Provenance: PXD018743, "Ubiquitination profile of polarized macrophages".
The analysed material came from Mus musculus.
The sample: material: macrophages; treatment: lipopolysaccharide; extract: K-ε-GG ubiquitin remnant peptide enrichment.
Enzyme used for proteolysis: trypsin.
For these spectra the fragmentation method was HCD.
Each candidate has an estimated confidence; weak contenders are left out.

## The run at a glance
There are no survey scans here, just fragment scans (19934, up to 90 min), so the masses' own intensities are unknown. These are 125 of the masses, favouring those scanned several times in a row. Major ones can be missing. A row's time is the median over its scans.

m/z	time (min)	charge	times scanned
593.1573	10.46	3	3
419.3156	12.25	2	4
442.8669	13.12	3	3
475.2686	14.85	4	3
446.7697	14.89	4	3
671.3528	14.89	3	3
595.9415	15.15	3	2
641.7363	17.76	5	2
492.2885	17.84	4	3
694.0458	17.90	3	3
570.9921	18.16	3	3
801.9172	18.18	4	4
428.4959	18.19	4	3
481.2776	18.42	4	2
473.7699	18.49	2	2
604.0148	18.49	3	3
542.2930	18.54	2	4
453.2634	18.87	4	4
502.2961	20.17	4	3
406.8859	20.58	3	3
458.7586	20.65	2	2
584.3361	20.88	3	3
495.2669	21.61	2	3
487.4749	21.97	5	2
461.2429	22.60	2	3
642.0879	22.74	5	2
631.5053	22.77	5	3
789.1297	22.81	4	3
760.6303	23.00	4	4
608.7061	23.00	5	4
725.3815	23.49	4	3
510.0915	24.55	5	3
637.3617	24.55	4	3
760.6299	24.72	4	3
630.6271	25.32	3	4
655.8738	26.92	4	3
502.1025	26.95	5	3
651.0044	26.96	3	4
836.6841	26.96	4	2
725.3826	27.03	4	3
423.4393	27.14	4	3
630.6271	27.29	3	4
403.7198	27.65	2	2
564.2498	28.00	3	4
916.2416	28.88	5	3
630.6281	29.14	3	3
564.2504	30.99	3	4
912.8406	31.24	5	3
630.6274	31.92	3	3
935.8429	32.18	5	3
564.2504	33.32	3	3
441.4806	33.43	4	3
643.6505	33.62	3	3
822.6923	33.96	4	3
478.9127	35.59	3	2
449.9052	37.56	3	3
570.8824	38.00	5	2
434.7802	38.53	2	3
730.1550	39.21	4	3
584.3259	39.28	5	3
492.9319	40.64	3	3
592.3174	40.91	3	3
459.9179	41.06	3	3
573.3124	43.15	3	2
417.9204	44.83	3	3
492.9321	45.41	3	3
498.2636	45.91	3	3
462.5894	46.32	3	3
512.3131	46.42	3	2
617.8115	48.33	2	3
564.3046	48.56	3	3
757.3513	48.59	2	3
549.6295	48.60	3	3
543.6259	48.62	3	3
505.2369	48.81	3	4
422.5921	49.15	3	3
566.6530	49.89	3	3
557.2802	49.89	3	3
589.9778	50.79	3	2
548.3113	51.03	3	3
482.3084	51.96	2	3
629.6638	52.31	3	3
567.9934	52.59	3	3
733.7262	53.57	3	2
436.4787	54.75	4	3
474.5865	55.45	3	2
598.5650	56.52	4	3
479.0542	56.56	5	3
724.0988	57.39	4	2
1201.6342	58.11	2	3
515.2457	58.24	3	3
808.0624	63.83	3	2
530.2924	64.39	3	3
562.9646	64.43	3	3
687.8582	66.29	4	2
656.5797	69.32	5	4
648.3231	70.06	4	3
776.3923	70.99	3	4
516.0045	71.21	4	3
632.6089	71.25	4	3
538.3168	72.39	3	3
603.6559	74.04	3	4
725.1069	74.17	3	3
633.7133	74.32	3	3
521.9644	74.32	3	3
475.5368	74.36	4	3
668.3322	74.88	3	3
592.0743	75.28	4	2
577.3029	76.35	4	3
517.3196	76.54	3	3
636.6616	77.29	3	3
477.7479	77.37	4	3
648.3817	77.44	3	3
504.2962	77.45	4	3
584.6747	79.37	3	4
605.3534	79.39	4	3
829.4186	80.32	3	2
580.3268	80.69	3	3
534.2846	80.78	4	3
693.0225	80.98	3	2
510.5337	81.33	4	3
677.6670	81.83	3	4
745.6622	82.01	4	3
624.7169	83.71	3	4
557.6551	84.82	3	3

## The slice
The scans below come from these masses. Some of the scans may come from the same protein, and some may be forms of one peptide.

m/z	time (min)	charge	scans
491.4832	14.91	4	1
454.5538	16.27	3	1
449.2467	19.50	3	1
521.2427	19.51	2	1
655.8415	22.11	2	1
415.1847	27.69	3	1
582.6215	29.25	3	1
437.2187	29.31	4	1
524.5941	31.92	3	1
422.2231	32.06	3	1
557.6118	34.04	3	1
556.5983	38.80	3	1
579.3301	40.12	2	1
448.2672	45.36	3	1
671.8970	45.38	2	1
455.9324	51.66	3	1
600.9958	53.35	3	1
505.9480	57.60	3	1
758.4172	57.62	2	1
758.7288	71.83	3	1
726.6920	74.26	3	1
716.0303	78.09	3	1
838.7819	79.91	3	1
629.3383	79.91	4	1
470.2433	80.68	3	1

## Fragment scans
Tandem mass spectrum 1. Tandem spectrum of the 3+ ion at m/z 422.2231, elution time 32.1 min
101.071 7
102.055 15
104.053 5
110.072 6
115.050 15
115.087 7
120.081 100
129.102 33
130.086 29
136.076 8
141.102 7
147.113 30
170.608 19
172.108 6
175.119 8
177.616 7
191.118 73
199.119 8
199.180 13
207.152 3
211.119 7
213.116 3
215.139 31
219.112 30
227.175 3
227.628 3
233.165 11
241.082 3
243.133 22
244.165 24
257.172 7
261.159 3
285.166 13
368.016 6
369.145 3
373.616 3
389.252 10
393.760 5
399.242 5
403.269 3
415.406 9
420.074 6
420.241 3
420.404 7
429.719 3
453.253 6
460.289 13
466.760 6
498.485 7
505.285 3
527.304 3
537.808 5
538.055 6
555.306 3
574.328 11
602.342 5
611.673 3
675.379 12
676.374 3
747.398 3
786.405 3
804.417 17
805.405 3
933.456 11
Best hit: AFLEETNAK(gg)K
Confidence: 0.99
Next best: nothing close
From: Dedicator of cytokinesis protein 10 (Dock10, Q8BZN6)
Fragment matches: 120.081 (F immonium) | 191.118 (a2+) | 129.102 (y1-H2O+) | 215.139 (internal-LE-CO) | 219.112 (b2+) | 147.113 (y1+) | 130.086 (y1-NH3+) | 243.133 (internal-LE) | 804.417 (y6+) | 102.055 (E immonium) | 460.289 (y3+) | 675.379 (y5+) | 574.328 (y4+) | 233.165 (internal-FL-CO) | 933.456 (y7+) | 389.252 (y2+) | 786.405 (y6-H2O+) | 261.159 (internal-FL)

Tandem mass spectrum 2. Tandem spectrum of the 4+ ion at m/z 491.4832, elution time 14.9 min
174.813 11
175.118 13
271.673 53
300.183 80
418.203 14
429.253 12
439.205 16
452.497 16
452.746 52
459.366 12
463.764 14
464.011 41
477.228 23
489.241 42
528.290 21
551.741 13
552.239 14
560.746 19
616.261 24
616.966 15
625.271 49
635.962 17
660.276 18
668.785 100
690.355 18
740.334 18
Best hit: RK(gg)EVSEENHNHANER
Confidence: 0.99
Next best: nothing close
From: Poly [ADP-ribose] polymerase tankyrase-2 (Tnks2, Q3UES3)
Fragment matches: 668.785 (y11++) | 625.271 (y10++) | 489.241 (y4+) | 616.261 (y10-H2O++) | 528.290 (b3+) | 560.746 (y9++) | 740.334 (y6+) | 660.276 (y11-NH3++) | 439.205 (y7++) | 552.239 (y9-NH3++) | 418.203 (y3+) | 175.118 (y1+) | 551.741 (y9-H2O++)

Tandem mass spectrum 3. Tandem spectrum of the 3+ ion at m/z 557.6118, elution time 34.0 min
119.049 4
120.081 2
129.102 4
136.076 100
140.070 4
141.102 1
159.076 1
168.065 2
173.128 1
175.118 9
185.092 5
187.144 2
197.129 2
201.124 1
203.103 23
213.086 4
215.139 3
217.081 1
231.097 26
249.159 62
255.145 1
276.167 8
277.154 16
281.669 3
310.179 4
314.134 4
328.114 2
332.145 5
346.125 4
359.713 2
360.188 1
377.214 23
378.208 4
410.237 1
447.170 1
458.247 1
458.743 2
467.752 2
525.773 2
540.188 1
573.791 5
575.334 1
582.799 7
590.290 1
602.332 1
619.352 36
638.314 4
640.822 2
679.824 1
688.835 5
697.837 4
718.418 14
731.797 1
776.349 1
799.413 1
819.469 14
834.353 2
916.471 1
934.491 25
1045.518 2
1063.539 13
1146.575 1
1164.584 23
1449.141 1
Best hit: YLTETEDTVK(gg)TTR
Confidence: 0.99
Next best: nothing close
From: Dedicator of cytokinesis protein 10 (Dock10, Q8BZN6)
Fragment matches: 136.076 (Y immonium) | 249.159 (a2+) | 619.352 (y4+) | 231.097 (internal-TE) | 934.491 (y7+) | 1164.584 (y9+) | 203.103 (internal-TT) | 377.214 (y3+) | 277.154 (b2+) | 819.469 (y6+) | 718.418 (y5+) | 1063.539 (y8+) | 175.118 (y1+) | 276.167 (y2+) | 582.799 (y9++) | 185.092 (internal-TT-H2O) | 573.791 (y9-H2O++) | 688.835 (y11-H2O++) | 332.145 (internal-TET) | 314.134 (internal-TET-H2O) | 697.837 (y11++) | 346.125 (internal-TED) | 310.179 (y4++) | 213.086 (internal-TE-H2O) | 638.314 (y10-H2O++) | 215.139 (internal-LT) | 834.353 (b7-H2O+) | 187.144 (internal-LT-CO) | 359.713 (y5++) | 458.743 (y7-H2O++) | 1045.518 (y8-H2O+) | 467.752 (y7++) | 197.129 (internal-LT-H2O) | 328.114 (internal-TED-H2O) | 217.081 (internal-DT) | 1146.575 (y9-H2O+) | 602.332 (y4-NH3+) | 410.237 (y6++) | 447.170 (internal-TEDT) | 173.128 (internal-TV-CO) | 201.124 (internal-TV) | 360.188 (b3-H2O+)

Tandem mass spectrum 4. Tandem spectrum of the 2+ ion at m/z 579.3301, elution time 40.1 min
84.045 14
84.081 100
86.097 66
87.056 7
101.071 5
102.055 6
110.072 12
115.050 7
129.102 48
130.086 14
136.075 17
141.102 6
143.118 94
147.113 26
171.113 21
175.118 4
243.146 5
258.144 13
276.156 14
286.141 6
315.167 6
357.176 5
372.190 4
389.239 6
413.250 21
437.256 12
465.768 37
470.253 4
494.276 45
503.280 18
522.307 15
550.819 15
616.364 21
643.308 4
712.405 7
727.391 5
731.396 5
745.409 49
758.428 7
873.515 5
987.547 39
Best hit: GIK(gg)ELNLEK
Confidence: 0.99
Next best: nothing close
From: Pleckstrin (Plek, Q9JHK5)
Fragment matches: 84.081 (K-NH3 immonium) | 143.118 (a2+) | 86.097 (L/I immonium) | 745.409 (y6+) | 129.102 (y1-H2O+) | 494.276 (y7++) | 987.547 (y7+) | 147.113 (y1+) | 413.250 (b3+) | 616.364 (y5+) | 171.113 (b2+) | 503.280 (y4+) | 550.819 (y8++) | 84.045 (E-H2O immonium) | 130.086 (y1-NH3+) | 276.156 (y2+) | 258.144 (y2-H2O+) | 87.056 (N immonium) | 102.055 (E immonium) | 389.239 (y3+) | 357.176 (internal-ELN) | 727.391 (y6-H2O+) | 372.190 (internal-K(gg)E)

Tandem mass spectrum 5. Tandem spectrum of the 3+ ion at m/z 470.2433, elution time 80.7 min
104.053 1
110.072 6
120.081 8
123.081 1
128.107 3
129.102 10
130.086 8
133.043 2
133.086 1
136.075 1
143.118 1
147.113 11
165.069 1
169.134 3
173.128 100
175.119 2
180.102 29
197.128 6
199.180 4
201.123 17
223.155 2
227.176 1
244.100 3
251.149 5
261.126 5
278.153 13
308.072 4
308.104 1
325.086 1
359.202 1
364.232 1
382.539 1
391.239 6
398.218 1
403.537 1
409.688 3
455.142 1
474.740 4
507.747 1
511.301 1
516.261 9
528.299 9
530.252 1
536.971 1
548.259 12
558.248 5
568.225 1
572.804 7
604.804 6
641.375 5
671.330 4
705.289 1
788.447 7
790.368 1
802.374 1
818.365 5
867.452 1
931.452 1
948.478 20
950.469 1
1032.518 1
Best hit: SLLM(ox)C(cam)FLHIMK
Confidence: 0.99
Next best: nothing close
From: Dedicator of cytokinesis protein 10 (Dock10, Q8BZN6)
Fragment matches: 173.128 (a2+) | 948.478 (y7+) | 201.123 (b2+) | 278.153 (y2+) | 548.259 (y8++) | 147.113 (y1+) | 129.102 (y1-H2O+) | 516.261 (y8-CH4SO++) | 528.299 (y4+) | 120.081 (F immonium) | 130.086 (y1-NH3+) | 788.447 (y6+) | 572.804 (y9-CH4SO++) | 604.804 (y9++) | 110.072 (H immonium) | 391.239 (y3+) | 641.375 (y5+) | 261.126 (y2-NH3+) | 558.248 (internal-C(cam)FLH) | 251.149 (internal-LH) | 474.740 (y7++) | 199.180 (internal-LL-CO) | 308.072 (internal-M(ox)C(cam)) | 223.155 (internal-LH-CO) | 133.043 (C(cam) immonium) | 455.142 (internal-M(ox)C(cam)F) | 931.452 (y7-NH3+) | 104.053 (M immonium) | 568.225 (internal-LM(ox)C(cam)F) | 227.176 (internal-LL) | 511.301 (internal-FLHI) | 308.104 (internal-C(cam)F) | 403.537 (y9+++) | 364.232 (internal-LHI) | 398.218 (internal-FLH)

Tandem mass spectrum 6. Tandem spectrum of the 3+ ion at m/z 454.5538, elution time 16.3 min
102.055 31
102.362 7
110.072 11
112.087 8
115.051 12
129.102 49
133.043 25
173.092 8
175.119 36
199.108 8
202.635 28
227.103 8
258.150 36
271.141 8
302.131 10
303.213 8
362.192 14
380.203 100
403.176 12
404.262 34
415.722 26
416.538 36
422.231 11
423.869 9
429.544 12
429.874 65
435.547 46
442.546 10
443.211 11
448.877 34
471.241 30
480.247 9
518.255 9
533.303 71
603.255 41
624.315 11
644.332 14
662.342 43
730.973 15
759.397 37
Best hit: C(cam)K(gg)EAPEETKR
Confidence: 0.99
Next best: nothing close
From: Dedicator of cytokinesis protein 10 (Dock10, Q8BZN6)
Fragment matches: 380.203 (y6++) | 533.303 (y4+) | 662.342 (y5+) | 603.255 (b4+) | 759.397 (y6+) | 175.119 (y1+) | 258.150 (y4-H2O++) | 404.262 (y3+) | 448.877 (p-NH3+++) | 102.055 (E immonium) | 471.241 (y8-H2O++) | 202.635 (y3++) | 415.722 (y7++) | 133.043 (a1+) | 644.332 (y5-H2O+) | 403.176 (b2+) | 302.131 (b4++) | 480.247 (y8++) | 199.108 (internal-PE-CO) | 303.213 (y2+) | 112.087 (R-NH3 immonium) | 227.103 (internal-PE)

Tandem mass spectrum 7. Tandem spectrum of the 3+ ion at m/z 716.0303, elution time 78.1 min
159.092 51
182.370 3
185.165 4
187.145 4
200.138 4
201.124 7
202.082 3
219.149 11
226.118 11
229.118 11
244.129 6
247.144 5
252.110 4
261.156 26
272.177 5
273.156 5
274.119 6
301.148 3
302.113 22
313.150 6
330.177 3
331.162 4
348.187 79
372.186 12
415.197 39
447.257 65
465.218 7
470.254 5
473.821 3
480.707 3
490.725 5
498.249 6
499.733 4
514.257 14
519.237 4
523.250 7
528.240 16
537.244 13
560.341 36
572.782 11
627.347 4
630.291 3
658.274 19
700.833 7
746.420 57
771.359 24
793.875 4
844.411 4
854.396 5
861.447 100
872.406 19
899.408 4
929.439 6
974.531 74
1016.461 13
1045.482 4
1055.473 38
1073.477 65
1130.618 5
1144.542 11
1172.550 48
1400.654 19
Best hit: VFNHC(cam)LTGSGVIDWLVSNK
Confidence: 0.99
Next best: nothing close
From: Pleckstrin (Plek, Q9JHK5)
Fragment matches: 861.447 (y7+) | 348.187 (y3+) | 974.531 (y8+) | 447.257 (y4+) | 1073.477 (b10+) | 746.420 (y6+) | 159.092 (W immonium) | 1172.550 (b11+) | 415.197 (internal-IDW) | 1055.473 (b10-H2O+) | 560.341 (y5+) | 261.156 (y2+) | 771.359 (b6+) | 302.113 (internal-DW) | 1400.654 (b13+) | 658.274 (b5+) | 872.406 (b7+) | 528.240 (b10-H2O++) | 537.244 (b10++) | 1016.461 (b9+) | 229.118 (internal-ID) | 219.149 (a2+) | 465.218 (b8++) | 201.124 (internal-ID-CO) | 700.833 (b13++) | 244.129 (y2-NH3+) | 274.119 (internal-DW-CO) | 498.249 (b4+) | 854.396 (b7-H2O+) | 1130.618 (y10+) | 247.144 (b2+) | 470.254 (a4+) | 331.162 (y3-NH3+) | 499.733 (b9-H2O++) | 1045.482 (a10+) | 793.875 (b14++) | 844.411 (y7-NH3+) | 252.110 (internal-NH) | 202.082 (internal-SN) | 330.177 (y3-H2O+) | 301.148 (internal-VSN)

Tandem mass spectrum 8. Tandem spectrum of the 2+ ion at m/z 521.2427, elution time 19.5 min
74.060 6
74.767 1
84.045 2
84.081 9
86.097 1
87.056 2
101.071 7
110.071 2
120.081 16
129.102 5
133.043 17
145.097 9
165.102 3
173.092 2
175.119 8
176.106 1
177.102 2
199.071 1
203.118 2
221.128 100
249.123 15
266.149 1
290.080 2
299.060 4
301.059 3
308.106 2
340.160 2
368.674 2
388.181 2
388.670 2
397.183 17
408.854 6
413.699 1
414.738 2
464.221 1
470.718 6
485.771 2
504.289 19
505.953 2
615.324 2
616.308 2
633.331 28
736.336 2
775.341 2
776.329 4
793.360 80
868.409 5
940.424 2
Best hit: TFC(cam)ESK(gg)R
Confidence: 0.99
Next best: nothing close
From: Syntaxin-binding protein 2 (Stxbp2, Q64324)
Fragment matches: 221.128 (a2+) | 793.360 (y5+) | 633.331 (y4+) | 504.289 (y3+) | 133.043 (C(cam) immonium) | 397.183 (y5++) | 120.081 (F immonium) | 249.123 (b2+) | 175.119 (y1+) | 470.718 (y6++) | 74.060 (a1+) | 776.329 (y5-NH3+) | 84.045 (E-H2O immonium) | 290.080 (internal-C(cam)E) | 940.424 (y6+) | 616.308 (y4-NH3+) | 388.670 (y5-NH3++) | 388.181 (y5-H2O++) | 615.324 (y4-H2O+) | 308.106 (internal-FC(cam))

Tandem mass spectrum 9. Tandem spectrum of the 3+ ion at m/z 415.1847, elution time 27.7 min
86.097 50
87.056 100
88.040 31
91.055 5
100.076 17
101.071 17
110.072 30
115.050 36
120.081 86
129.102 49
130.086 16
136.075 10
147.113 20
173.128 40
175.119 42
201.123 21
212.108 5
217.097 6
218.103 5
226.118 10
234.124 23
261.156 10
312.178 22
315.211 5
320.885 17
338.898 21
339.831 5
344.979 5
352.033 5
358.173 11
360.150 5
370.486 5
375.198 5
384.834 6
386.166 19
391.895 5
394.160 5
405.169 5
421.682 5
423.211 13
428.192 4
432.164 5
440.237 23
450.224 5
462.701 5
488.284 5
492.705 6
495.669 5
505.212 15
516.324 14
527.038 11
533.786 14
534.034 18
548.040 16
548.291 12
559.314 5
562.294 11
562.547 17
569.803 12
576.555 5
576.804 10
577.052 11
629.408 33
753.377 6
Best hit: no confident match

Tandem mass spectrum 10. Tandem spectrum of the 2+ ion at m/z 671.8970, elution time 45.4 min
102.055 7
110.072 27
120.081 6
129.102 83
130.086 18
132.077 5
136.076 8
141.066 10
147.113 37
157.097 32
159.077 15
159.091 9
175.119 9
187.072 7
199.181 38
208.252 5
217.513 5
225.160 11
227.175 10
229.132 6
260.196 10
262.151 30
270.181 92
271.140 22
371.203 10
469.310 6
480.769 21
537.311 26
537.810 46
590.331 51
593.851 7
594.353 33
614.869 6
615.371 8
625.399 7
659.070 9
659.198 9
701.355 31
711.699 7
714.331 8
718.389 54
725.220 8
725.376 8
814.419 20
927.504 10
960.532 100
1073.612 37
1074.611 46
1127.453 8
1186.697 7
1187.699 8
Best hit: GVIIK(gg)QGC(cam)LLK
Confidence: 0.99
Next best: nothing close
From: Pleckstrin (Plek, Q9JHK5)
Fragment matches: 960.532 (y7+) | 270.181 (b3+) | 129.102 (a2+) | 718.389 (y6+) | 590.331 (y5+) | 1074.611 (y8+ iso1) | 199.181 (internal-II-CO) | 147.113 (y1+) | 1073.612 (y8+) | 157.097 (b2+) | 701.355 (y6-NH3+) | 537.311 (y8++) | 480.769 (y7++) | 130.086 (y1-NH3+) | 260.196 (y2+) | 371.203 (internal-K(gg)Q) | 227.175 (internal-II) | 1187.699 (y9+ iso1) | 593.851 (y9++) | 625.399 (b5+) | 1186.697 (y9+) | 469.310 (internal-IIK(gg))

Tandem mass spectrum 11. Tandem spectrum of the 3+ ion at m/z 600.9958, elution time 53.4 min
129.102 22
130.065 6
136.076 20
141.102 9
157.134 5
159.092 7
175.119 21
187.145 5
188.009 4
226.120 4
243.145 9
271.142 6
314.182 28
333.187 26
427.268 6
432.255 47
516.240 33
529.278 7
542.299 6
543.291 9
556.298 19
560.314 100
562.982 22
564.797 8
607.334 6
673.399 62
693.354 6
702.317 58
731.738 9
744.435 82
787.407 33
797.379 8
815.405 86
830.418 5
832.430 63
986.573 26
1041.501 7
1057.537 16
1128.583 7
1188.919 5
Best hit: ERTEWIK(gg)AIQVASR
Confidence: 0.99
Next best: nothing close
From: Pleckstrin (Plek, Q9JHK5)
Fragment matches: 560.314 (y5+) | 815.405 (b6+) | 744.435 (y7+) | 673.399 (y6+) | 702.317 (b5+) | 432.255 (y4+) | 516.240 (b4+) | 787.407 (a6+) | 314.182 (internal-K(gg)A) | 333.187 (y3+) | 986.573 (y8+) | 175.119 (y1+) | 1057.537 (b7+) | 543.291 (y5-NH3+) | 564.797 (b8++) | 1128.583 (b8+) | 159.092 (W immonium) | 529.278 (b7++) | 427.268 (internal-IK(gg)A) | 542.299 (y5-H2O+)

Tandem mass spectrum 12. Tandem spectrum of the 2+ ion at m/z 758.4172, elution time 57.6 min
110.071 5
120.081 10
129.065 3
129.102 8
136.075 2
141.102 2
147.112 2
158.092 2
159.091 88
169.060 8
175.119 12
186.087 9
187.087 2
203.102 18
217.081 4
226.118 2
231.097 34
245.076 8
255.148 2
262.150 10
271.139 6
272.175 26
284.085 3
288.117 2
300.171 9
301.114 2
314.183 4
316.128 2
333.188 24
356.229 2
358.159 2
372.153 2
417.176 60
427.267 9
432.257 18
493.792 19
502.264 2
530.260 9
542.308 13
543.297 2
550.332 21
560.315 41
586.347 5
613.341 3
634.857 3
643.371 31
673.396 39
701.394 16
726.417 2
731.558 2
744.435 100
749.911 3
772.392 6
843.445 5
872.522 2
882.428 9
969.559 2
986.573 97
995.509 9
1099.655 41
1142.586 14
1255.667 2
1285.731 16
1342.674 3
Compared with scan 11, this peptide measures about 285.15 Da lighter. Recurring here: scan 11's y1+, y3+, y4+, y5+, y6+, y7+ and y8+. Moved by the same mass: scan 11's b4+ to 231.097 (b2+ here), b5+ to 417.176 (b3+ here), b6+ to 530.260 (b4+ here), b7+ to 772.392 (b5+ here).
Best hit: TEWIK(gg)AIQVASR
Confidence: 0.99
Next best: nothing close
From: Pleckstrin (Plek, Q9JHK5)
Fragment matches: 744.435 (y7+) | 986.573 (y8+) | 159.091 (W immonium) | 417.176 (b3+) | 560.315 (y5+) | 1099.655 (y9+) | 673.396 (y6+) | 231.097 (b2+) | 643.371 (y10++) | 272.175 (internal-WI-CO) | 333.188 (y3+) | 550.332 (y9++) | 493.792 (y8++) | 203.102 (a2+) | 432.257 (y4+) | 1285.731 (y10+) | 542.308 (y5-H2O+) | 175.119 (y1+) | 262.150 (y2+) | 530.260 (b4+) | 427.267 (internal-IK(gg)A) | 300.171 (internal-WI) | 772.392 (b5+) | 314.183 (internal-K(gg)A) | 634.857 (y10-NH3++) | 749.911 (p-NH3++) | 613.341 (internal-WIK(gg)A) | 502.264 (a4+) | 356.229 (internal-IK(gg)) | 158.092 (y1-NH3+) | 316.128 (internal-EW)

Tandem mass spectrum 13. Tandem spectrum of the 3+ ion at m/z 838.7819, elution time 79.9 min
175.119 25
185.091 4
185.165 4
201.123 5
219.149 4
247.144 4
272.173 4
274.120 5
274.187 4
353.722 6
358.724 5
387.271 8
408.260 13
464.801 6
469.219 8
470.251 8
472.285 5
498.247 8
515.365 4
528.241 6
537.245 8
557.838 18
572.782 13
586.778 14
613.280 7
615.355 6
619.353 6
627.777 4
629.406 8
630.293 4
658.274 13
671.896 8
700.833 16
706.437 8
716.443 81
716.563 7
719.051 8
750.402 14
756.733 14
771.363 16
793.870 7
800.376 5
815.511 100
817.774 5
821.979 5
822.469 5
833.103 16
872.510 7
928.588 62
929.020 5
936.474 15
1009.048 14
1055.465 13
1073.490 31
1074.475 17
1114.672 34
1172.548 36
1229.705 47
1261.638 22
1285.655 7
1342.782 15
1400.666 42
Against scan 7, the neutral mass is about 368.25 Da heavier. Recurring here: that scan's b5+, b6+, b10+, b10++, b11+, b13+, b13++ and b14++. Moved by the same mass: scan 7's y2+ to 629.406 (y5+ here), y3+ to 716.443 (y6+ here), y4+ to 815.511 (y7+ here), y5+ to 928.588 (y8+ here), y6+ to 1114.672 (y9+ here).
Best hit: VFNHC(cam)LTGSGVIDWLVSNKLVR
Confidence: 0.99
Next best: nothing close
From: Pleckstrin (Plek, Q9JHK5)
Fragment matches: 815.511 (y7+) | 716.443 (y6+) | 928.588 (y8+) | 1229.705 (y10+) | 1400.666 (b13+) | 1172.548 (b11+) | 1114.672 (y9+) | 1073.490 (b10+) | 175.119 (y1+) | 557.838 (y9++) | 700.833 (b13++) | 771.363 (b6+) | 833.103 (p-NH3+++) | 1342.782 (y11+) | 586.778 (b11++) | 1009.048 (y18++) | 756.733 (y20+++) | 408.260 (y7++) | 658.274 (b5+) | 1055.465 (b10-H2O+) | 629.406 (y5+) | 470.251 (a4+) | 387.271 (y3+) | 537.245 (b10++) | 671.896 (y11++) | 498.247 (b4+) | 793.870 (b14++) | 464.801 (y8++) | 615.355 (y10++) | 528.241 (b10-H2O++) | 358.724 (y6++) | 821.979 (y15++) | 929.020 (y17++) | 274.120 (internal-C(cam)L) | 219.149 (a2+) | 247.144 (b2+) | 515.365 (y4+) | 274.187 (y2+)

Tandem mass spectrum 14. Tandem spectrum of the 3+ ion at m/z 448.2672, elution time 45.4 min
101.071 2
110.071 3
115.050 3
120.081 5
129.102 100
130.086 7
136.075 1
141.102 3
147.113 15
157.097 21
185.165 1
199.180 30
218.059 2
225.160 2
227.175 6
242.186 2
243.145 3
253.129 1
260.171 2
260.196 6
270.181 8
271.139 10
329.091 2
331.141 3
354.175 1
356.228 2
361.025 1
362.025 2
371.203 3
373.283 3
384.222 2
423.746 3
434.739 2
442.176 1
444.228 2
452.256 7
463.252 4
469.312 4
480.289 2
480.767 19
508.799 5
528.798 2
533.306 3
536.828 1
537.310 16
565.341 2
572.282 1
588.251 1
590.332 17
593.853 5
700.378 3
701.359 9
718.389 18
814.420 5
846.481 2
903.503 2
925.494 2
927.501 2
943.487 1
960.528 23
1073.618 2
The same neutral mass as scan 10, at another charge and at about the same time. The peaks in common include that scan's y2+, y5+, y6+, y7+, y7++, y8+, y8++ and y9++.
Best hit: GVIIK(gg)QGC(cam)LLK
Confidence: 0.99
Next best: nothing close
From: Pleckstrin (Plek, Q9JHK5)
Fragment matches: 129.102 (a2+) | 199.180 (internal-II-CO) | 960.528 (y7+) | 157.097 (b2+) | 480.767 (y7++) | 718.389 (y6+) | 590.332 (y5+) | 537.310 (y8++) | 147.113 (y1+) | 701.359 (y6-NH3+) | 270.181 (b3+) | 130.086 (y1-NH3+) | 227.175 (internal-II) | 260.196 (y2+) | 593.853 (y9++) | 469.312 (internal-IIK(gg)) | 331.141 (internal-GC(cam)L) | 371.203 (internal-K(gg)Q) | 533.306 (y4+) | 373.283 (y3+) | 1073.618 (y8+) | 242.186 (a3+) | 218.059 (internal-GC(cam)) | 356.228 (internal-IK(gg)) | 528.798 (y8-NH3++) | 444.228 (internal-GC(cam)LL) | 101.071 (Q immonium) | 588.251 (internal-K(gg)QGC(cam))

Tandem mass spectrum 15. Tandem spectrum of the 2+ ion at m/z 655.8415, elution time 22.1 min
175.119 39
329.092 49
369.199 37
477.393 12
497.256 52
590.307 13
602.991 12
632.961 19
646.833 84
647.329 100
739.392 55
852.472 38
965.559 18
Best hit: QGC(cam)LLK(gg)QGHR
Confidence: 0.99
Next best: nothing close
From: Pleckstrin (Plek, Q9JHK5)
Fragment matches: 647.329 (p-NH3++) | 646.833 (p-H2O++) | 739.392 (y5+) | 497.256 (y4+) | 329.092 (b3-NH3+) | 175.119 (y1+) | 852.472 (y6+) | 369.199 (y3+) | 965.559 (y7+)

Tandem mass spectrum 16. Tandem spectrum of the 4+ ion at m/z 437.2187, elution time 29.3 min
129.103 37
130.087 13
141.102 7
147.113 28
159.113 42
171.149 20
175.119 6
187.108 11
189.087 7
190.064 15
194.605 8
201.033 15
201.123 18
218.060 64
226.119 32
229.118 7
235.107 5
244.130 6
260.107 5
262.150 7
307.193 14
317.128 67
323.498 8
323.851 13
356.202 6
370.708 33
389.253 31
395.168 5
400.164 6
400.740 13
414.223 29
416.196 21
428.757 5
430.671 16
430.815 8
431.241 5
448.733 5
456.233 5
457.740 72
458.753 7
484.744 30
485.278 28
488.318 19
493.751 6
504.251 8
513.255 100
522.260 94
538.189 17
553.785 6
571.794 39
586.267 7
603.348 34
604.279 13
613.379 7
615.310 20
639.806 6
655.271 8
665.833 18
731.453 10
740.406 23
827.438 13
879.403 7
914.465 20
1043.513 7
Best hit: GC(cam)VVTSVESSHDVK(gg)K
Confidence: 0.99
Next best: nothing close
From: Pleckstrin (Plek, Q9JHK5)
Fragment matches: 513.255 (y8-H2O++) | 522.260 (y8++) | 457.740 (y7++) | 317.128 (b3+) | 218.060 (b2+) | 159.113 (internal-SV-CO) | 571.794 (y9++) | 129.103 (y1-H2O+) | 603.348 (y4+) | 370.708 (y5++) | 389.253 (y2+) | 414.223 (y6++) | 147.113 (y1+) | 740.406 (y5+) | 416.196 (b4+) | 914.465 (y7+) | 615.310 (y10++) | 488.318 (y3+) | 665.833 (y11++) | 201.123 (internal-VT) | 190.064 (a2+) | 827.438 (y6+) | 604.279 (b6+) | 130.087 (y1-NH3+) | 187.108 (internal-SV) | 189.087 (internal-TS) | 229.118 (internal-VE) | 1043.513 (y8+) | 586.267 (b6-H2O+) | 260.107 (internal-C(cam)V) | 448.733 (y7-H2O++)

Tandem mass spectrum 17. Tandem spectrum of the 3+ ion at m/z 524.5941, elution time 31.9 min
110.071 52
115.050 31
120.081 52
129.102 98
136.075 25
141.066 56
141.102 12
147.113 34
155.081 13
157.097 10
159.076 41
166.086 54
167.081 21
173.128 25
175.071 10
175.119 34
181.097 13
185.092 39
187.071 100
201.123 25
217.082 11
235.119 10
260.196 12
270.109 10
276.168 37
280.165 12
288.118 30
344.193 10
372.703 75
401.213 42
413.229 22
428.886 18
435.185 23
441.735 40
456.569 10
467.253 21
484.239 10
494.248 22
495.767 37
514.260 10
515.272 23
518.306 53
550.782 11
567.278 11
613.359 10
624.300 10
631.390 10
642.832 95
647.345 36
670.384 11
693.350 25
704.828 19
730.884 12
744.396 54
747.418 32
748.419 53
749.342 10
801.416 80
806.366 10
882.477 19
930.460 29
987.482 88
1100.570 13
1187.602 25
Best hit: ADTPSLGEGPEK(gg)TR
Confidence: 0.99
Next best: nothing close
From: Syntaxin-binding protein 2 (Stxbp2, Q64324)
Fragment matches: 187.071 (b2+) | 642.832 (y11++) | 987.482 (y8+) | 801.416 (y6+) | 372.703 (y5++) | 744.396 (y5+) | 518.306 (y3+) | 401.213 (y6++) | 159.076 (a2+) | 185.092 (internal-PS) | 276.168 (y2+) | 647.345 (y4+) | 175.119 (y1+) | 288.118 (b3+) | 930.460 (y7+) | 1187.602 (y10+) | 201.123 (internal-SL) | 173.128 (internal-SL-CO) | 693.350 (y12++) | 494.248 (y8++) | 167.081 (internal-PS-H2O) | 428.886 (y11+++) | 155.081 (internal-GP) | 1100.570 (y9+) | 567.278 (b6-H2O+) | 550.782 (y9++) | 217.082 (internal-DT) | 624.300 (b7-H2O+) | 157.097 (internal-PS-CO) | 344.193 (internal-K(gg)T) | 270.109 (b3-H2O+) | 484.239 (internal-PSLGE)

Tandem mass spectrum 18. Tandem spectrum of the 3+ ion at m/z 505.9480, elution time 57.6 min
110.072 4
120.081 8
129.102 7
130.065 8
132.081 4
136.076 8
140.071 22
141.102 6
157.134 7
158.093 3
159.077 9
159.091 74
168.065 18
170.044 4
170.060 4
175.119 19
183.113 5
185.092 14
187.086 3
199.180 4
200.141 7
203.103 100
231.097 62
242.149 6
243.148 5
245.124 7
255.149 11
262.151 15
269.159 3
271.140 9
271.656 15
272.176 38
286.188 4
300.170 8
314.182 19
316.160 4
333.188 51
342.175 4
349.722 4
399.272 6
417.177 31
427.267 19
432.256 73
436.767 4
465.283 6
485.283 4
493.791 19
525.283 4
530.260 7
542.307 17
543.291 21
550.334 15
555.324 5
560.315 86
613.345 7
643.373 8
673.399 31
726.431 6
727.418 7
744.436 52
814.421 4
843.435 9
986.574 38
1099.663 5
Same neutral mass as scan 12, in a different charge state and at about the same time. Shared peaks include that scan's y5+, y6+, y7+, y8+, y8++, y9+, y9++ and y10++.
Best hit: TEWIK(gg)AIQVASR
Confidence: 0.99
Next best: nothing close
From: Pleckstrin (Plek, Q9JHK5)
Fragment matches: 203.103 (a2+) | 560.315 (y5+) | 159.091 (W immonium) | 432.256 (y4+) | 231.097 (b2+) | 744.436 (y7+) | 333.188 (y3+) | 272.176 (internal-WI-CO) | 986.574 (y8+) | 673.399 (y6+) | 417.177 (b3+) | 543.291 (y5-NH3+) | 493.791 (y8++) | 314.182 (internal-K(gg)A) | 175.119 (y1+) | 427.267 (internal-IK(gg)A) | 542.307 (y5-H2O+) | 262.151 (y2+) | 271.656 (y5-H2O++) | 550.334 (y9++) | 843.435 (b6+) | 159.077 (internal-AS) | 300.170 (internal-WI) | 643.373 (y10++) | 613.345 (internal-WIK(gg)A) | 530.260 (b4+) | 245.124 (y2-NH3+) | 726.431 (y7-H2O+) | 242.149 (internal-IQ) | 555.324 (internal-K(gg)AIQ) | 1099.663 (y9+) | 316.160 (y3-NH3+) | 286.188 (internal-K(gg)A-CO) | 158.093 (y1-NH3+)

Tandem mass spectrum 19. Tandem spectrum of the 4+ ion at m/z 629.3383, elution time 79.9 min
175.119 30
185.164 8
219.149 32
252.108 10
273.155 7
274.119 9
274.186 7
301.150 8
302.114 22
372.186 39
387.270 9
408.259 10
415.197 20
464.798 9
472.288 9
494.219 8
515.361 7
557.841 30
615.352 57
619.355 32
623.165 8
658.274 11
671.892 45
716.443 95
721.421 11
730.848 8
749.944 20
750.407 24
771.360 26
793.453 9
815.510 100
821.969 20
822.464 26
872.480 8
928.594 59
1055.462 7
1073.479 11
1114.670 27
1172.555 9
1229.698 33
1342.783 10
The same neutral mass as scan 13, in a different charge state and at about the same time. Recurring here: that scan's y8++, y9+, y9++, y10+, y10++, y11+, y11++ and y15++.
Best hit: VFNHC(cam)LTGSGVIDWLVSNKLVR
Confidence: 0.99
Next best: nothing close
From: Pleckstrin (Plek, Q9JHK5)
Fragment matches: 815.510 (y7+) | 716.443 (y6+) | 928.594 (y8+) | 615.352 (y10++) | 671.892 (y11++) | 1229.698 (y10+) | 219.149 (a2+) | 175.119 (y1+) | 557.841 (y9++) | 1114.670 (y9+) | 771.360 (b6+) | 822.464 (y15++ iso1) | 302.114 (internal-DW) | 821.969 (y15++) | 415.197 (internal-IDW) | 749.944 (y13++) | 721.421 (y12++) | 1073.479 (b10+) | 658.274 (b5+) | 252.108 (internal-NH) | 1342.783 (y11+) | 408.259 (y7++) | 1172.555 (b11+) | 793.453 (y14++) | 274.119 (internal-C(cam)L) | 464.798 (y8++) | 387.270 (y3+) | 872.480 (y16++) | 301.150 (internal-VSN) | 1055.462 (b10-H2O+) | 515.361 (y4+) | 274.186 (y2+)

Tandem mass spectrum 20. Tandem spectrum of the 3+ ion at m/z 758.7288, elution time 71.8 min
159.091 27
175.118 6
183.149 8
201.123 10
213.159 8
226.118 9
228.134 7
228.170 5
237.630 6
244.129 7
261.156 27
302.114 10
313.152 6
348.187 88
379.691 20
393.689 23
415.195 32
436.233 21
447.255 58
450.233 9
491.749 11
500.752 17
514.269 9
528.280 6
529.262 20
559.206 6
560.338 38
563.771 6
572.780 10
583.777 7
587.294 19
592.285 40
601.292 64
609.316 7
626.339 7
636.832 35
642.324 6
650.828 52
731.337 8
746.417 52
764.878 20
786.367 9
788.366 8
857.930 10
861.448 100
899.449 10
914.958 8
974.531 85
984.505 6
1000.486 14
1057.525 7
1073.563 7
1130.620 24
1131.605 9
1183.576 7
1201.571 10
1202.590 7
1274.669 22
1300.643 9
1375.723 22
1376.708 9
Against scan 7, the neutral mass is about 128.10 Da heavier. Shared peaks include scan 7's y2+, y3+, y4+, y5+, y6+, y7+, y8+ and y10+. Shifted by that mass, divided by the ion's charge: scan 7's b4+ to 626.339 (b5+ here), b5+ to 786.367 (b6+ here), b6+ to 899.449 (b7+ here), b7+ to 1000.486 (b8+ here), b8++ to 529.262 (b9++ here).
Best hit: KVFNHC(cam)LTGSGVIDWLVSNK
Confidence: 0.99
Next best: nothing close
From: Pleckstrin (Plek, Q9JHK5)
Fragment matches: 861.448 (y7+) | 348.187 (y3+) | 974.531 (y8+) | 601.292 (b11++) | 447.255 (y4+) | 746.417 (y6+) | 650.828 (b12++) | 592.285 (b11-H2O++) | 560.338 (y5+) | 415.195 (internal-IDW) | 159.091 (W immonium) | 261.156 (y2+) | 1130.620 (y10+) | 393.689 (b6++) | 1274.669 (y12+) | 1375.723 (y13+) | 529.262 (b9++) | 764.878 (b14++) | 500.752 (b8++) | 1000.486 (b8+) | 491.749 (b8-H2O++) | 857.930 (b15++) | 302.114 (internal-DW) | 572.780 (b10++) | 899.449 (b7+) | 1201.571 (b11+) | 1300.643 (b12+) | 450.233 (b7++) | 786.367 (b6+) | 213.159 (internal-VI) | 1057.525 (b9+) | 244.129 (y2-NH3+) | 626.339 (b5+) | 609.316 (b5-NH3+) | 1183.576 (b11-H2O+) | 563.771 (b10-H2O++) | 642.324 (b12-NH3++) | 559.206 (internal-FNHC(cam)) | 528.280 (internal-IDWL) | 228.170 (b2+)

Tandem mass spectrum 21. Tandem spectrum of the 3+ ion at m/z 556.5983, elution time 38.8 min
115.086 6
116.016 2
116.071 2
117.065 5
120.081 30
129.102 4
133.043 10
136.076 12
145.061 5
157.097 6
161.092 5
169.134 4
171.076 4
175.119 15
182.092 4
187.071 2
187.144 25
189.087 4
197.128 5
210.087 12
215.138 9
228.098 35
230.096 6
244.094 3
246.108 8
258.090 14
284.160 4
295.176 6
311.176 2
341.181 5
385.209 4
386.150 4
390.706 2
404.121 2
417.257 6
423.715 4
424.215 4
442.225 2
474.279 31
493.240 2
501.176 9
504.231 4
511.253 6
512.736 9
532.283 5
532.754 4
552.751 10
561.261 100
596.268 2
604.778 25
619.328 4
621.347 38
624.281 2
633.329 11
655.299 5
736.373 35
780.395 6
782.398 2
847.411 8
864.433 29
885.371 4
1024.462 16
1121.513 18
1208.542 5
Best hit: GSTLTSPC(cam)QDFGK(gg)R
Confidence: 0.99
Next best: nothing close
From: Pleckstrin (Plek, Q9JHK5)
Fragment matches: 561.261 (y8++) | 621.347 (y4+) | 736.373 (y5+) | 228.098 (b3-H2O+) | 474.279 (y3+) | 120.081 (F immonium) | 864.433 (y6+) | 604.778 (y9++) | 187.144 (internal-TL-CO) | 1121.513 (y8+) | 1024.462 (y7+) | 175.119 (y1+) | 258.090 (internal-PC(cam)) | 552.751 (y8-NH3++) | 133.043 (C(cam) immonium) | 501.176 (internal-PC(cam)QD) | 512.736 (y7++) | 215.138 (internal-TL) | 847.411 (y6-NH3+) | 246.108 (b3+) | 417.257 (y2+) | 230.096 (internal-PC(cam)-CO) | 341.181 (b4-H2O+) | 197.128 (internal-TL-H2O) | 145.061 (b2+) | 161.092 (internal-ST-CO) | 1208.542 (y9+) | 655.299 (y10++) | 117.065 (a2+) | 386.150 (internal-PC(cam)Q) | 423.715 (y6-H2O++) | 171.076 (internal-ST-H2O) | 189.087 (internal-ST) | 244.094 (internal-QD) | 311.176 (y4++) | 404.121 (internal-C(cam)QD) | 596.268 (y9-NH3++) | 442.225 (b5-H2O+)

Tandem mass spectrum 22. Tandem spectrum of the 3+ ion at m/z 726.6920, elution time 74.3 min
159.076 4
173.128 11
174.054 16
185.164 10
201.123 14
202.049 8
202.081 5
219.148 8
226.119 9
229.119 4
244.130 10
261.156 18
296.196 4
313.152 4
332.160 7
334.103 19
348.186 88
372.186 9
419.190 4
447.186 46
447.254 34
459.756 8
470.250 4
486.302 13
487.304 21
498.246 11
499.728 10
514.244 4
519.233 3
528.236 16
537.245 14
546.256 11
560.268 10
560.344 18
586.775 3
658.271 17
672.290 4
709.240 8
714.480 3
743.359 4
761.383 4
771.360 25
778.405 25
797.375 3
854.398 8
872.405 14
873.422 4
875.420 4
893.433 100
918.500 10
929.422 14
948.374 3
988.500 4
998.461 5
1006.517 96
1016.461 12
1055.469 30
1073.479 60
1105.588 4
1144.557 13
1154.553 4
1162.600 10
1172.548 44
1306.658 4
Compared with scan 7, this peptide measures about 31.99 Da heavier. The peaks in common include scan 7's b9+, b10+, b10++, b11+, y2+, y3+, y4+ and y5+. Moved by the same mass: that scan's y6+ to 778.405, y7+ to 893.433, y8+ to 1006.517, y10+ to 1162.600.
Best hit: VFNHC(cam)LTGSGVIDW(diox)LVSNK
Confidence: 0.90
Next best: nothing close
From: Pleckstrin (Plek, Q9JHK5)
Fragment matches: 893.433 (y7+) | 1006.517 (y8+) | 348.186 (y3+) | 1073.479 (b10+) | 447.186 (internal-IDW(diox)) | 1172.548 (b11+) | 447.254 (y4+) | 1055.469 (b10-H2O+) | 778.405 (y6+) | 771.360 (b6+) | 334.103 (internal-DW(diox)) | 261.156 (y2+) | 560.344 (y5+) | 658.271 (b5+) | 528.236 (b10-H2O++) | 201.123 (internal-ID-CO) | 872.405 (b7+) | 537.245 (b10++) | 929.422 (b8+) | 1144.557 (a11+) | 1016.461 (b9+) | 546.256 (internal-VIDW(diox)) | 498.246 (b4+) | 244.130 (y2-NH3+) | 1162.600 (y10+) | 499.728 (b9-H2O++) | 560.268 (internal-IDW(diox)L) | 854.398 (b7-H2O+) | 219.148 (a2+) | 332.160 (internal-W(diox)L) | 998.461 (b9-H2O+) | 202.081 (internal-SN) | 470.250 (a4+) | 761.383 (y6-NH3+) | 988.500 (y8-H2O+) | 1105.588 (y9+) | 229.119 (internal-ID) | 875.420 (y7-H2O+) | 743.359 (a6+) | 1306.658 (y12+) | 159.076 (internal-TG) | 1154.553 (b11-H2O+) | 586.775 (b11++)

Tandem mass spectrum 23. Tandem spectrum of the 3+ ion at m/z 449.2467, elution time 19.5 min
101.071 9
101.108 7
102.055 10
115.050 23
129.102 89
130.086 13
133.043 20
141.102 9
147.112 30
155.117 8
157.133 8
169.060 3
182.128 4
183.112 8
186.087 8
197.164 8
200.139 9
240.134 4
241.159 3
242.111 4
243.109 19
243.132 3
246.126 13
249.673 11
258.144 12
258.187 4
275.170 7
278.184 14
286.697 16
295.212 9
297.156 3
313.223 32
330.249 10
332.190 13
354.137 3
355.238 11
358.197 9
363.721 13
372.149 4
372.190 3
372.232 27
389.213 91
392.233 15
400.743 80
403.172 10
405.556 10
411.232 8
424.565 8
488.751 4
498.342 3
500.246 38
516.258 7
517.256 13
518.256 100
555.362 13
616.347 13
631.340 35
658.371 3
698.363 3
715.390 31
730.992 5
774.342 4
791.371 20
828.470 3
Best hit: KAIK(gg)C(cam)IEGGQK
Confidence: 0.99
Next best: nothing close
From: Pleckstrin (Plek, Q9JHK5)
Fragment matches: 518.256 (y5+) | 389.213 (y4+) | 129.102 (y1-H2O+) | 500.246 (y5-H2O+) | 631.340 (y6+) | 313.223 (b3+) | 715.390 (b5+) | 147.112 (y1+) | 115.050 (internal-GG) | 791.371 (y7+) | 133.043 (C(cam) immonium) | 243.109 (internal-GGQ) | 278.184 (b4++) | 517.256 (y8++) | 130.086 (y1-NH3+) | 555.362 (b4+) | 332.190 (y3+) | 258.144 (y2-NH3+) | 102.055 (E immonium) | 403.172 (internal-K(gg)C(cam)) | 358.197 (b5++) | 200.139 (b2+) | 101.071 (Q immonium) | 295.212 (b3-H2O+) | 183.112 (b2-NH3+) | 186.087 (internal-GQ) | 101.108 (a1+) | 516.258 (internal-IK(gg)C(cam)) | 275.170 (y2+) | 182.128 (b2-H2O+) | 372.149 (internal-EGGQ) | 774.342 (y7-NH3+) | 243.132 (internal-IE) | 828.470 (b6+) | 698.363 (b5-NH3+) | 372.190 (y4-NH3+)

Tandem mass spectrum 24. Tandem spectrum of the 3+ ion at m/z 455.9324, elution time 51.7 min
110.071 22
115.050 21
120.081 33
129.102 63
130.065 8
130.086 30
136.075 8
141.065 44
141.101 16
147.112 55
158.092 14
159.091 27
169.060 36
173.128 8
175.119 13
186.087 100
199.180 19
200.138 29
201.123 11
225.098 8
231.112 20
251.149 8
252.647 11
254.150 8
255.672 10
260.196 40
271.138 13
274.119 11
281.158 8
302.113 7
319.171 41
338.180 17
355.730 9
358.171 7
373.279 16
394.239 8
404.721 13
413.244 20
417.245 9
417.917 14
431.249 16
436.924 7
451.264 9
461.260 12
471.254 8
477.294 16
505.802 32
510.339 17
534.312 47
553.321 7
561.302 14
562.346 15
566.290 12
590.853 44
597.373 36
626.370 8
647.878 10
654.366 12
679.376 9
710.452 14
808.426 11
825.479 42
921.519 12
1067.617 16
Best hit: ANIK(gg)DLSHILK
Confidence: 0.99
Next best: nothing close
From: Syntaxin-binding protein 2 (Stxbp2, Q64324)
Fragment matches: 186.087 (b2+) | 129.102 (y1-H2O+) | 147.112 (y1+) | 534.312 (y8++) | 590.853 (y9++) | 825.479 (y7+) | 260.196 (y2+) | 169.060 (b2-NH3+) | 597.373 (y5+) | 130.086 (y1-NH3+) | 110.071 (H immonium) | 413.244 (y7++) | 510.339 (y4+) | 338.180 (internal-LSH) | 373.279 (y3+) | 1067.617 (y8+) | 158.092 (a2+) | 710.452 (y6+) | 201.123 (internal-LS) | 255.672 (y4++) | 647.878 (y10++) | 355.730 (y6++) | 451.264 (internal-LSHI) | 281.158 (b3-H2O+) | 225.098 (internal-SH) | 251.149 (internal-HI) | 394.239 (y9+++) | 173.128 (internal-LS-CO) | 471.254 (internal-IK(gg)D) | 358.171 (internal-K(gg)D)

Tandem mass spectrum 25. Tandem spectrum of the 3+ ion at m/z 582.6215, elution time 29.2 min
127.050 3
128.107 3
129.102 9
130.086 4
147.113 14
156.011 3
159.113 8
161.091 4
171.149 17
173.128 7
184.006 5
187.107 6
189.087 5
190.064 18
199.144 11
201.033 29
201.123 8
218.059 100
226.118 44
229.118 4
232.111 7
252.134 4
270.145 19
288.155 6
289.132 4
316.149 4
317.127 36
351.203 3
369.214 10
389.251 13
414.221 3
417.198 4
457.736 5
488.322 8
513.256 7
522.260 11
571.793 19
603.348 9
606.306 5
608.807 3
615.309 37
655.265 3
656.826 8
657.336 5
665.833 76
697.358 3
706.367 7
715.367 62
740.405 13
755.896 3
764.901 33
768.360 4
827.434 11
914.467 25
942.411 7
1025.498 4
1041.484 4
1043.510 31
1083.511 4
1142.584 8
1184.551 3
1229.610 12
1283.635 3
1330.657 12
The same neutral mass as scan 16, at another charge and at about the same time. Shared peaks include scan 16's y6++, y7+, y7++, y8+, y8++, y9++, y10++ and y11++.
Best hit: GC(cam)VVTSVESSHDVK(gg)K
Confidence: 0.99
Next best: nothing close
From: Pleckstrin (Plek, Q9JHK5)
Fragment matches: 218.059 (b2+) | 665.833 (y11++) | 715.367 (y12++) | 615.309 (y10++) | 317.127 (b3+) | 764.901 (y13++) | 1043.510 (y8+) | 914.467 (y7+) | 270.145 (internal-VTS-H2O) | 571.793 (y9++) | 190.064 (a2+) | 171.149 (internal-VV-CO) | 147.113 (y1+) | 389.251 (y2+) | 740.405 (y5+) | 1229.610 (y10+) | 1330.657 (y11+) | 827.434 (y6+) | 199.144 (internal-VV) | 522.260 (y8++) | 129.102 (y1-H2O+) | 603.348 (y4+) | 656.826 (y11-H2O++) | 1142.584 (y9+) | 201.123 (internal-VT) | 159.113 (internal-SV-CO) | 488.322 (y3+) | 706.367 (y12-H2O++) | 513.256 (y8-H2O++) | 173.128 (internal-VT-CO) | 187.107 (internal-SV) | 288.155 (internal-VTS) | 189.087 (internal-TS) | 457.736 (y7++) | 606.306 (y10-H2O++) | 1025.498 (y8-H2O+) | 229.118 (internal-VE) | 161.091 (internal-TS-CO) | 289.132 (a3+) | 417.198 (internal-TSVE) | 130.086 (y1-NH3+) | 316.149 (internal-SVE) | 755.896 (y13-H2O++) | 414.221 (y6++)

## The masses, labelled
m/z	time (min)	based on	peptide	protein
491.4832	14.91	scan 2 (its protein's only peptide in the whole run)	RK(gg)EVSEENHNHANER	Tnks2 (rests on one peptide)
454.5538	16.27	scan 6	C(cam)K(gg)EAPEETKR	Dock10
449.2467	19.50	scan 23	KAIK(gg)C(cam)IEGGQK	Plek
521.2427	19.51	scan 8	TFC(cam)ESK(gg)R	Stxbp2
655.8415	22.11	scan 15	QGC(cam)LLK(gg)QGHR	Plek
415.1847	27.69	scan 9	unlabelled	-
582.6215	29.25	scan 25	GC(cam)VVTSVESSHDVK(gg)K	Plek
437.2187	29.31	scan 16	GC(cam)VVTSVESSHDVK(gg)K	Plek
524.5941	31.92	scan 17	ADTPSLGEGPEK(gg)TR	Stxbp2
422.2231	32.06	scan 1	AFLEETNAK(gg)K	Dock10
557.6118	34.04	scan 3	YLTETEDTVK(gg)TTR	Dock10
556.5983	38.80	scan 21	GSTLTSPC(cam)QDFGK(gg)R	Plek
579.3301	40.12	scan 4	GIK(gg)ELNLEK	Plek
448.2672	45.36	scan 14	GVIIK(gg)QGC(cam)LLK	Plek
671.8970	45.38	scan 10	GVIIK(gg)QGC(cam)LLK	Plek
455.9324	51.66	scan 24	ANIK(gg)DLSHILK	Stxbp2
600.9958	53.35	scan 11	ERTEWIK(gg)AIQVASR	Plek
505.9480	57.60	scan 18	TEWIK(gg)AIQVASR	Plek
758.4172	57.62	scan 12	TEWIK(gg)AIQVASR	Plek
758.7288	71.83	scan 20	KVFNHC(cam)LTGSGVIDWLVSNK	Plek
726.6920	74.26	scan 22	VFNHC(cam)LTGSGVIDW(diox)LVSNK	Plek
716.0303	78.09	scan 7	VFNHC(cam)LTGSGVIDWLVSNK	Plek
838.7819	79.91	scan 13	VFNHC(cam)LTGSGVIDWLVSNKLVR	Plek
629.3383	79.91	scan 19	VFNHC(cam)LTGSGVIDWLVSNKLVR	Plek
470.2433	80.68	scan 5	SLLM(ox)C(cam)FLHIMK	Dock10

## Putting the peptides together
- Scans 1, 3, 5 and 6: 4 peptides of Dedicator of cytokinesis protein 10 (Dock10, Q8BZN6). These scans cover residues 340-352, 1042-1051, 1336-1346 and 2079-2088 of its 2187 residues.
- Scans 4, 7, 10, 11, 12, 13, 14, 15, 16, 18, 19, 20, 21, 22, 23 and 25: 11 peptides of Pleckstrin (Plek, Q9JHK5). These scans cover residues 52-65, 98-108, 139-147, 150-172, 243-257, 294-308 and 334-347 of its 350 residues.
- Scans 8, 17 and 24: 3 peptides of Syntaxin-binding protein 2 (Stxbp2, Q64324). These scans cover residues 214-227, 309-315 and 321-331 of its 593 residues.